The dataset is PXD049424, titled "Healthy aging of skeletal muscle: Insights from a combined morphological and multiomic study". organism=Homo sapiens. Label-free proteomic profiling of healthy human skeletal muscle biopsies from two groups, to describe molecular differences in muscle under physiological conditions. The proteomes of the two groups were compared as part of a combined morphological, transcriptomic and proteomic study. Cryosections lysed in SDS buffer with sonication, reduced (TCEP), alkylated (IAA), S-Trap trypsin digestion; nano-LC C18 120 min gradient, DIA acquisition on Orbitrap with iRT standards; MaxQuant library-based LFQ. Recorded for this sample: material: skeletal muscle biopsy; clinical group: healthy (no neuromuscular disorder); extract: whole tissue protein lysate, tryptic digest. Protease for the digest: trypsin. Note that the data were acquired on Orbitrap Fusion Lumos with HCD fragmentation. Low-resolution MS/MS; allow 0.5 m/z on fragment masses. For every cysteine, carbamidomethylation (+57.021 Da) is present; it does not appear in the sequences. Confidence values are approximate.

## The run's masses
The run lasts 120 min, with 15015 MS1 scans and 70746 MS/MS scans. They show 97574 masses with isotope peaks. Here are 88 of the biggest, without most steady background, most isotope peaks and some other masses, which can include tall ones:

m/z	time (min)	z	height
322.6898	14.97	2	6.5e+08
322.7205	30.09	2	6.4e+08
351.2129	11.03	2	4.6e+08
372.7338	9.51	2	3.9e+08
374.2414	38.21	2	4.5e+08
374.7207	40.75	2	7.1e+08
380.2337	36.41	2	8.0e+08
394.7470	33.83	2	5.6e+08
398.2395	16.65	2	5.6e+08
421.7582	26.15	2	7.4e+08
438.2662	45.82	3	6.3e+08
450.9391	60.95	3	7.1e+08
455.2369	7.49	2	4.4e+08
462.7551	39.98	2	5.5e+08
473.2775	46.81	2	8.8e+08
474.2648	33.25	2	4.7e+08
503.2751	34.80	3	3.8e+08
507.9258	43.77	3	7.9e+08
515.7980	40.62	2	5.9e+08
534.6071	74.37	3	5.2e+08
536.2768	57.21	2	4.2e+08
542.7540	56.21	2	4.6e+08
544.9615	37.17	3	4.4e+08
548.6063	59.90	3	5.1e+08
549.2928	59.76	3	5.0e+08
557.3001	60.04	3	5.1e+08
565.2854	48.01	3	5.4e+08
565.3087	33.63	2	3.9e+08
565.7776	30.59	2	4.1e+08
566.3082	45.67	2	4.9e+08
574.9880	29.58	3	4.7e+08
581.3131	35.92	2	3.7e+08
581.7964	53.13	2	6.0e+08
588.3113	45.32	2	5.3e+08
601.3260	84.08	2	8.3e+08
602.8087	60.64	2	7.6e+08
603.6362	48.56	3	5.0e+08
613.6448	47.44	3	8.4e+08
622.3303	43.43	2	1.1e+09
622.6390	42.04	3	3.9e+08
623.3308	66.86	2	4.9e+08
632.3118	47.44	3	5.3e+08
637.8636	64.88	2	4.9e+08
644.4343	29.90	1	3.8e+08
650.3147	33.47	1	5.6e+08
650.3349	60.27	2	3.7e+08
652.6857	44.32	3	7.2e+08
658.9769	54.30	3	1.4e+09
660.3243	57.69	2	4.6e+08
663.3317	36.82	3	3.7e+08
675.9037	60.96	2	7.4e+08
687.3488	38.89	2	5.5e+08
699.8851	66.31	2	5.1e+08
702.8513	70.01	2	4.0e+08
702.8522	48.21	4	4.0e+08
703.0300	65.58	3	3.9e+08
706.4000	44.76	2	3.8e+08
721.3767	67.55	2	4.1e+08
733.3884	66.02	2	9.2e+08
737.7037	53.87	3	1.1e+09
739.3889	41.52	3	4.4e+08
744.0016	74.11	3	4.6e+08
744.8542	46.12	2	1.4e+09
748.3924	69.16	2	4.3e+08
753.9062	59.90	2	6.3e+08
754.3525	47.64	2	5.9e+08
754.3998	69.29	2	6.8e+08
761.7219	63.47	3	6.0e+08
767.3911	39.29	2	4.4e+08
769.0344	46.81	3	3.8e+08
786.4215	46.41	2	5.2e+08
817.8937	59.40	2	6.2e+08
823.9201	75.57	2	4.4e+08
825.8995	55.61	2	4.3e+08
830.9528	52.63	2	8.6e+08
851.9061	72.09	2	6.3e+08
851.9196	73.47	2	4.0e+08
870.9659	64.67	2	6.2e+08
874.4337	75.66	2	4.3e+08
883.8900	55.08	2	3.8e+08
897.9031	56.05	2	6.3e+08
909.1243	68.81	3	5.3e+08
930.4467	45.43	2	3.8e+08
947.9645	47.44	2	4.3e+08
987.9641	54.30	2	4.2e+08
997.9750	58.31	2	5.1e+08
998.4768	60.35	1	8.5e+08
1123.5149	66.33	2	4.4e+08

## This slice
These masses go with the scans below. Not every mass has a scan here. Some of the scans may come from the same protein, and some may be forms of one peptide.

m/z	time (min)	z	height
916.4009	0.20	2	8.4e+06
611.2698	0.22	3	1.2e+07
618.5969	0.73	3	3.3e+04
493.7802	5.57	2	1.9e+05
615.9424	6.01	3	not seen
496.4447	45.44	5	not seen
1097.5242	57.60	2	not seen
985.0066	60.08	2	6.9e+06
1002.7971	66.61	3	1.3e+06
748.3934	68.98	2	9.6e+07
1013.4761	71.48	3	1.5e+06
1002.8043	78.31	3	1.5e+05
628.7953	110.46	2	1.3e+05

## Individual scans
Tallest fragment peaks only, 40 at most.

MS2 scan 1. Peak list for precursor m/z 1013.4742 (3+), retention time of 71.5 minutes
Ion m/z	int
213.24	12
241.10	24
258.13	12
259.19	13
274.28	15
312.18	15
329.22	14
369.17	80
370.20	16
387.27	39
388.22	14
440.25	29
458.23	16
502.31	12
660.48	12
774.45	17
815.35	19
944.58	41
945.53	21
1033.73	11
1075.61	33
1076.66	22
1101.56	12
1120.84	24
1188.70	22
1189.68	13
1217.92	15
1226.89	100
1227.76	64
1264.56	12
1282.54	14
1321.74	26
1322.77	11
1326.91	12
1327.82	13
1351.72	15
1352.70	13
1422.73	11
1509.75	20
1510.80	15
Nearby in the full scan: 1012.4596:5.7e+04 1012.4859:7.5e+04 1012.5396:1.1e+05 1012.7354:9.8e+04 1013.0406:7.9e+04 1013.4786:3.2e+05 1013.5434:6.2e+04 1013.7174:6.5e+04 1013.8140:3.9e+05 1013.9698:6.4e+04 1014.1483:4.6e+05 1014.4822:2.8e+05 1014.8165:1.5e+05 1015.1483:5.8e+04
Peak assignments: nothing assigned
Top candidate: no reliable match

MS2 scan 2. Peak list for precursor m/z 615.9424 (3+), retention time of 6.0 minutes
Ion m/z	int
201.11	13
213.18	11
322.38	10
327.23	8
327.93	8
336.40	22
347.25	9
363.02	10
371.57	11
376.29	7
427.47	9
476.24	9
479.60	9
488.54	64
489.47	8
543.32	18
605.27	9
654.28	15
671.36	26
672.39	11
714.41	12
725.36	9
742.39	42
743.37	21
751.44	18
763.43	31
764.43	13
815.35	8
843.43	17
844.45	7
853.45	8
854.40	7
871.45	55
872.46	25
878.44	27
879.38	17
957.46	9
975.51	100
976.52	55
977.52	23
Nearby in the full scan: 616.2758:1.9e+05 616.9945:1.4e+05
Peak assignments: nothing assigned
Top candidate: unidentified

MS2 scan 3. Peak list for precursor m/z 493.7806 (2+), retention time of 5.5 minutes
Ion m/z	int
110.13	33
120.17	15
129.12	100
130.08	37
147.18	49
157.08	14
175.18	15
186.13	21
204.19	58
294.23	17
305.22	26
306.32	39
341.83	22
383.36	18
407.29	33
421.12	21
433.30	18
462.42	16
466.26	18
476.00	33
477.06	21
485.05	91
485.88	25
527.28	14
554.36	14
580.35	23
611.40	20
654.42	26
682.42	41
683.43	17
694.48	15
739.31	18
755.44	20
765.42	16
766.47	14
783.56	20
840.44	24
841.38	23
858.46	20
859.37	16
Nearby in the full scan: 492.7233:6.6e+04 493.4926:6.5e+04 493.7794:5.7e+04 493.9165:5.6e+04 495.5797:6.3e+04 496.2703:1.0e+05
Peak assignments: 147.18 (y1); 204.19 (y2); 305.22 (y3); 433.30 (y5); 580.35 (y6); 407.29 (b3); 554.36 (b4); 611.40 (b5); 306.32 (b5^2); 682.42 (b6); 341.83 (b6^2); 783.56 (b7); 840.44 (b8); 186.13 (y2-H2O); 765.42 (b7-H2O); 129.12 (a1); 654.42 (a6); 755.44 (a7); 485.05 (parent-H2O^2); 110.13 (imm H); 120.17 (imm F); 683.43 (b6 13C)
Top candidate: RIHFGATGK (99%)
Protein: Myosin-7 (MYH7, P12883) (or a close relative)

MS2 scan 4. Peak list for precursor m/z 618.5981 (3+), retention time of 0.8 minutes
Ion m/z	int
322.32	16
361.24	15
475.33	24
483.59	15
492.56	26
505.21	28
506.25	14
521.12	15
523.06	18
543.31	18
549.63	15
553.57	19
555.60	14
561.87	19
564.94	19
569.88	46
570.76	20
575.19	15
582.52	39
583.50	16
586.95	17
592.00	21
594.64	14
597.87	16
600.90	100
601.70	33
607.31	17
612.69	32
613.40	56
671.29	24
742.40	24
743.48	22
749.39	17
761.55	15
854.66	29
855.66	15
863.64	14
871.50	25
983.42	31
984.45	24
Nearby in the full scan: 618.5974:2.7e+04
Peak assignments: 613.40 (y5); 983.42 (y9); 492.56 (y9^2); 863.64 (y15^2); 543.31 (b4); 671.29 (b5); 742.40 (b6); 871.50 (b7); 761.55 (b13^2); 561.87 (b10-H2O^2); 854.66 (b15^2 or y15-H2O^2); 612.69 (parent-H2O^3); 984.45 (y9 13C)
Top candidate: QREEQAEPDGTEEADK and a sodium ion in place of a proton (+21.982 Da), position not fixed by the fragments (90%)
Protein: Myosin-7 (MYH7, P12883)

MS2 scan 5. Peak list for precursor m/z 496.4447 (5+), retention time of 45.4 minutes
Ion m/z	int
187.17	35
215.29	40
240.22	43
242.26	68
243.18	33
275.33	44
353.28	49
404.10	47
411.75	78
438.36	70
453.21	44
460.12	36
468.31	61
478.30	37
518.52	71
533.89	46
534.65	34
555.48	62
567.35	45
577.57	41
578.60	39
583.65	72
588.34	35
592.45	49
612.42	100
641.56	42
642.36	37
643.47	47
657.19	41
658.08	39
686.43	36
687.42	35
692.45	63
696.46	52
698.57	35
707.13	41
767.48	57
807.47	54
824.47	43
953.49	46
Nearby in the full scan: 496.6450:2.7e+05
Peak assignments: 275.33 (y2); 438.36 (y3); 567.35 (y4); 696.46 (y5); 824.47 (y6); 953.49 (y7); 242.26 (b2); 353.28 (b3); 518.52 (b8^2); 707.13 (b11^2); 583.65 (y9^2 or b9^2); 657.19 (y10^2 or b10^2)
Top candidate: LQQ[-17.0265]FFNHHMFVLEQEEYKK (35%); LQQFFN[-17.0265]HHMFVLEQEEYKK (25%); LQ[-17.0265]QFFNHHMFVLEQEEYKK (10%)
Protein: Myosin-7 (MYH7, P12883) (or a close relative), if the peptide is right

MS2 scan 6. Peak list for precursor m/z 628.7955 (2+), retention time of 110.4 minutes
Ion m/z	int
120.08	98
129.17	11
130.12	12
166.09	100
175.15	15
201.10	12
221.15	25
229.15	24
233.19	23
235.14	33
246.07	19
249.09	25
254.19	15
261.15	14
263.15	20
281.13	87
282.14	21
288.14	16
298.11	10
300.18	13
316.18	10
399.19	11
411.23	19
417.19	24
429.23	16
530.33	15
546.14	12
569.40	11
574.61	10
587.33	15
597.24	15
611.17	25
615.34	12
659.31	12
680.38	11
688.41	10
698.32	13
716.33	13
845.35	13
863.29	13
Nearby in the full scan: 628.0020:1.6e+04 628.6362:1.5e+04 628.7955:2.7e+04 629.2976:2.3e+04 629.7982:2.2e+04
Peak assignments: 166.09 (y1); 281.13 (y2); 300.18 (b3); 429.23 (b4); 615.34 (b5); 716.33 (b6); 863.29 (b7); 263.15 (y2-H2O); 411.23 (b4-H2O); 597.24 (b5-H2O); 698.32 (b6-H2O); 845.35 (b7-H2O); 587.33 (a5); 120.08 (imm F)
Top candidate: EGIEWTFIDF (99%)
Protein: Myosin-7 (MYH7, P12883) (or a close relative)

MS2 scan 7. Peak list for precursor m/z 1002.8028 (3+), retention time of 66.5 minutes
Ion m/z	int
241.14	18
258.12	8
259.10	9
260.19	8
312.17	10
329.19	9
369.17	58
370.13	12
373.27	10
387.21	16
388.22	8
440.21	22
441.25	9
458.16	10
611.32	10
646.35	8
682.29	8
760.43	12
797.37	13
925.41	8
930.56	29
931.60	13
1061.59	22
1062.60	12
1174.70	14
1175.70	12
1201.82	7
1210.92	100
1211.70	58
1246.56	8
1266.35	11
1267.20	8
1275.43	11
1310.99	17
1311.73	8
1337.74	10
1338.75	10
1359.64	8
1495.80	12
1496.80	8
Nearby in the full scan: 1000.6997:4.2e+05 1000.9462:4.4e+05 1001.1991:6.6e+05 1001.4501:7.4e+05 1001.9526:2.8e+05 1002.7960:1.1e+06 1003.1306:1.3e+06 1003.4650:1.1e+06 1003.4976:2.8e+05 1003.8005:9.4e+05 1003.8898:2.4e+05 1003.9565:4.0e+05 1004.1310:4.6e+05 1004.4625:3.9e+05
Peak assignments: 373.27 (y3); 646.35 (y6); 760.43 (y7); 930.56 (y9); 1061.59 (y10); 1174.70 (y11); 1337.74 (y12); 1495.80 (y14); 1210.92 (y23^2); 1275.43 (y24^2); 1310.99 (y25^2); 259.10 (b2); 387.21 (b3); 458.16 (b4); 1201.82 (y23-H2O^2); 1266.35 (y24-H2O^2); 241.14 (b2-H2O); 369.17 (b3-H2O); 440.21 (b4-H2O); 441.25 (b4-H2O 13C); 931.60 (y9 13C); 1062.60 (y10 13C); 1175.70 (y11 13C); 1338.75 (y12 13C); 1496.80 (y14 13C)
Top candidate: EEQAEPDGTEEAD[-18.0106]KSAYLMGLNSADLLK (10%); EEQAEPD[-18.0106]GTEEADKSAYLMGLNSADLLK (10%); EEQAEPDGT[-18.0106]EEADKSAYLMGLNSADLLK (5%)
Protein: Myosin-7 (MYH7, P12883), if the peptide is right

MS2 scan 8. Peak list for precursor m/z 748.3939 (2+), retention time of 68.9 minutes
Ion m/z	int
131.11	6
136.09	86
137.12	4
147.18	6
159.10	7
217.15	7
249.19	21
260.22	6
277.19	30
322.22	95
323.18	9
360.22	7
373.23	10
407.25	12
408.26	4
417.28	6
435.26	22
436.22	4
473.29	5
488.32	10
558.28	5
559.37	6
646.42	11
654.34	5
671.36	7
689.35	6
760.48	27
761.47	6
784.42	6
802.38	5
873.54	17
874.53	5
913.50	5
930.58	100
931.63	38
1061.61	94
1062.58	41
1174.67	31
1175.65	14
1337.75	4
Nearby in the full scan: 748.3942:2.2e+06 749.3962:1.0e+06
Peak assignments: 147.18 (y1); 260.22 (y2); 373.23 (y3); 488.32 (y4); 559.37 (y5); 646.42 (y6); 760.48 (y7); 873.54 (y8); 930.58 (y9); 1061.61 (y10); 1174.67 (y11); 1337.75 (y12); 159.10 (b2); 322.22 (b3); 435.26 (b4); 913.50 (y9-NH3); 417.28 (b4-H2O); 131.11 (a2); 407.25 (a4); 136.09 (imm Y); 436.22 (b4 13C); 761.47 (y7 13C); 874.53 (y8 13C); 931.63 (y9 13C); 1062.58 (y10 13C); 1175.65 (y11 13C)
Top candidate: SAYLMGLNSADLLK (99%)
Protein: Myosin-7 (MYH7, P12883) (or a close relative)

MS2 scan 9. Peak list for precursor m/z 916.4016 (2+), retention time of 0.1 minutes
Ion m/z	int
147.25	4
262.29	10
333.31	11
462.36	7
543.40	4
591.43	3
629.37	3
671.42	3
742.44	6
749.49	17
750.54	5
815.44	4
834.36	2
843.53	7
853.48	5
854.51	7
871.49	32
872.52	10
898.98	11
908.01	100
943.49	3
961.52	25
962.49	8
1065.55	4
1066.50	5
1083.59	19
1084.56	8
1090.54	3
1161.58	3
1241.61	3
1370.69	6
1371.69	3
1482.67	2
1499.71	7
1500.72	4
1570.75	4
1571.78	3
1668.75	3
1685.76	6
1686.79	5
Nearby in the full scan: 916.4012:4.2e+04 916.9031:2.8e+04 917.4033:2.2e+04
Compared with scan 4, the neutral mass is about 21.98 Da lighter. Recurring here: that scan's b4, b5, b6 and b7. Shifted by that mass: scan 4's y5 to 591.43, y9 to 961.52.
Peak assignments: 147.25 (y1); 262.29 (y2); 333.31 (y3); 462.36 (y4); 591.43 (y5); 749.49 (y7); 961.52 (y9); 1090.54 (y10); 1161.58 (y11); 543.40 (b4); 671.42 (b5); 742.44 (b6); 871.49 (b7); 1083.59 (b9); 1241.61 (b11); 1370.69 (b12); 1499.71 (b13); 1570.75 (b14); 1685.76 (b15); 943.49 (y9-H2O); 853.48 (b7-H2O); 854.51 (b7-NH3); 1065.55 (b9-H2O); 1066.50 (b9-NH3); 1482.67 (b13-NH3); 1668.75 (b15-NH3); 750.54 (y7 13C); 872.52 (b7 13C); 962.49 (y9 13C); 1084.56 (b9 13C); 1371.69 (b12 13C); 1500.72 (b13 13C); 1571.78 (b14 13C)
Top candidate: QREEQAEPDGTEEADK (99%)
Protein: Myosin-7 (MYH7, P12883)

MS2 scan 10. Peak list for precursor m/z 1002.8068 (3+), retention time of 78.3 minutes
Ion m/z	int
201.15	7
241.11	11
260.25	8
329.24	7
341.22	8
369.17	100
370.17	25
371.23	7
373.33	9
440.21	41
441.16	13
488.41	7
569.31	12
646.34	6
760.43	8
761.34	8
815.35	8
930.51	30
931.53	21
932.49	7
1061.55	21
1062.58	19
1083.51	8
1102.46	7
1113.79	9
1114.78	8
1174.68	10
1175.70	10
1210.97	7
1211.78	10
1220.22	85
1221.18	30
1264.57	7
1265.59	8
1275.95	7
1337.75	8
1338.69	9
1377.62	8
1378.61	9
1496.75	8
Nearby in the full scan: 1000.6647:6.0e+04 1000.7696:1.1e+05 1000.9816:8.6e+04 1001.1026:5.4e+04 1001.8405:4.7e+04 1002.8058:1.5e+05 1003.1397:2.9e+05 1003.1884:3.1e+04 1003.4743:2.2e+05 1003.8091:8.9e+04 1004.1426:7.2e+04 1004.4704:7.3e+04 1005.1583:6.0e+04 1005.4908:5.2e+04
Peak assignments: 260.25 (y2); 373.33 (y3); 488.41 (y4); 646.34 (y6); 760.43 (y7); 930.51 (y9); 1061.55 (y10); 1174.68 (y11); 1337.75 (y12); 1113.79 (y21^2); 1210.97 (y23^2); 241.11 (b2-H2O); 369.17 (b3-H2O); 440.21 (b4-H2O); 569.31 (b5-H2O); 931.53 (y9 13C)
Top candidate: EEQAEPD[-18.0106]GTEEADKSAYLMGLNSADLLK (35%); EEQAEPDGTEEAD[-18.0106]KSAYLMGLNSADLLK (20%); EEQAE[-18.0106]PDGTEEADKSAYLMGLNSADLLK (10%); EEQAEPDGTEEADKS[-18.0106]AYLMGLNSADLLK (5%)
Protein: Myosin-7 (MYH7, P12883), if the peptide is right

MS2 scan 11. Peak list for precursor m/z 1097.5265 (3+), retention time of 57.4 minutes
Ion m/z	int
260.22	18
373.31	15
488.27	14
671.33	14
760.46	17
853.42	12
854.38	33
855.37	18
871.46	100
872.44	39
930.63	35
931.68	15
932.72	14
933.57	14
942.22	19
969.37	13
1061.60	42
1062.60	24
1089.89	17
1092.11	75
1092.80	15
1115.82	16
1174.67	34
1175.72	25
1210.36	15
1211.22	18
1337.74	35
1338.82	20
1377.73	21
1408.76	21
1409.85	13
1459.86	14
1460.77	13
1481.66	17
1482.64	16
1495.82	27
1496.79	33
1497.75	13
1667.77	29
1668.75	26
Peak assignments: 260.22 (y2); 373.31 (y3); 488.27 (y4); 760.46 (y7); 930.63 (y9); 1061.60 (y10); 1174.67 (y11); 1337.74 (y12); 1408.76 (y13); 1495.82 (y14); 671.33 (b5); 871.46 (b7); 1481.66 (b13); 1667.77 (b15); 942.22 (b17^2); 1115.82 (b20^2); 1459.86 (b27^2); 853.42 (b7-H2O); 854.38 (b7-NH3); 855.37 (b7-NH3 13C); 872.44 (b7 13C); 931.68 (y9 13C); 1062.60 (y10 13C); 1175.72 (y11 13C); 1338.82 (y12 13C); 1409.85 (y13 13C); 1482.64 (b13 13C); 1668.75 (b15 13C)
Top candidate: QREEQAEPD[-18.0106]GTEEADKSAYLMGLNSADLLK (15%); QREEQAEPDGTEEAD[-18.0106]KSAYLMGLNSADLLK (10%); QREEQAEPDGT[-18.0106]EEADKSAYLMGLNSADLLK (5%)
Protein: Myosin-7 (MYH7, P12883), if the peptide is right

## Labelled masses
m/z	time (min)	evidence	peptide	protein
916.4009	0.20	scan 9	QREEQAEPDGTEEADK	MYH7
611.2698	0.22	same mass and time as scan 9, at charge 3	QREEQAEPDGTEEADK	MYH7
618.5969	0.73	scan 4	QREEQAEPDGTEEADK with a sodium ion in place of a proton (+21.982 Da) (unlocalised)	MYH7
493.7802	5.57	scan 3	RIHFGATGK	MYH7 (or a close relative)
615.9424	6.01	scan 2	unassigned	-
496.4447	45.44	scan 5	LQQ[-17.0265]FFNHHMFVLEQEEYKK (only a guess)	MYH7 (or a close relative), if the peptide is right
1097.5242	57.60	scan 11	QREEQAEPD[-18.0106]GTEEADKSAYLMGLNSADLLK (only a guess)	MYH7, if the peptide is right
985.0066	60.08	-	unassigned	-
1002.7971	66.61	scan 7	EEQAEPDGTEEAD[-18.0106]KSAYLMGLNSADLLK (only a guess)	MYH7, if the peptide is right
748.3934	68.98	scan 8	SAYLMGLNSADLLK	MYH7 (or a close relative)
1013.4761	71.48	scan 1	unassigned	-
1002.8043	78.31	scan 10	EEQAEPD[-18.0106]GTEEADKSAYLMGLNSADLLK (only a guess)	MYH7, if the peptide is right
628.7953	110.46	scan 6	EGIEWTFIDF	MYH7 (or a close relative)

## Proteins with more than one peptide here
- Scans 3, 4, 6, 8 and 9: 4 peptides of Myosin-7 (MYH7, P12883). These scans cover residues 249-257, 368-397 and 504-513 of its 1935 residues. 3 of the peptides could also come from a close relative. Scans 5, 7, 10 and 11 may belong here too.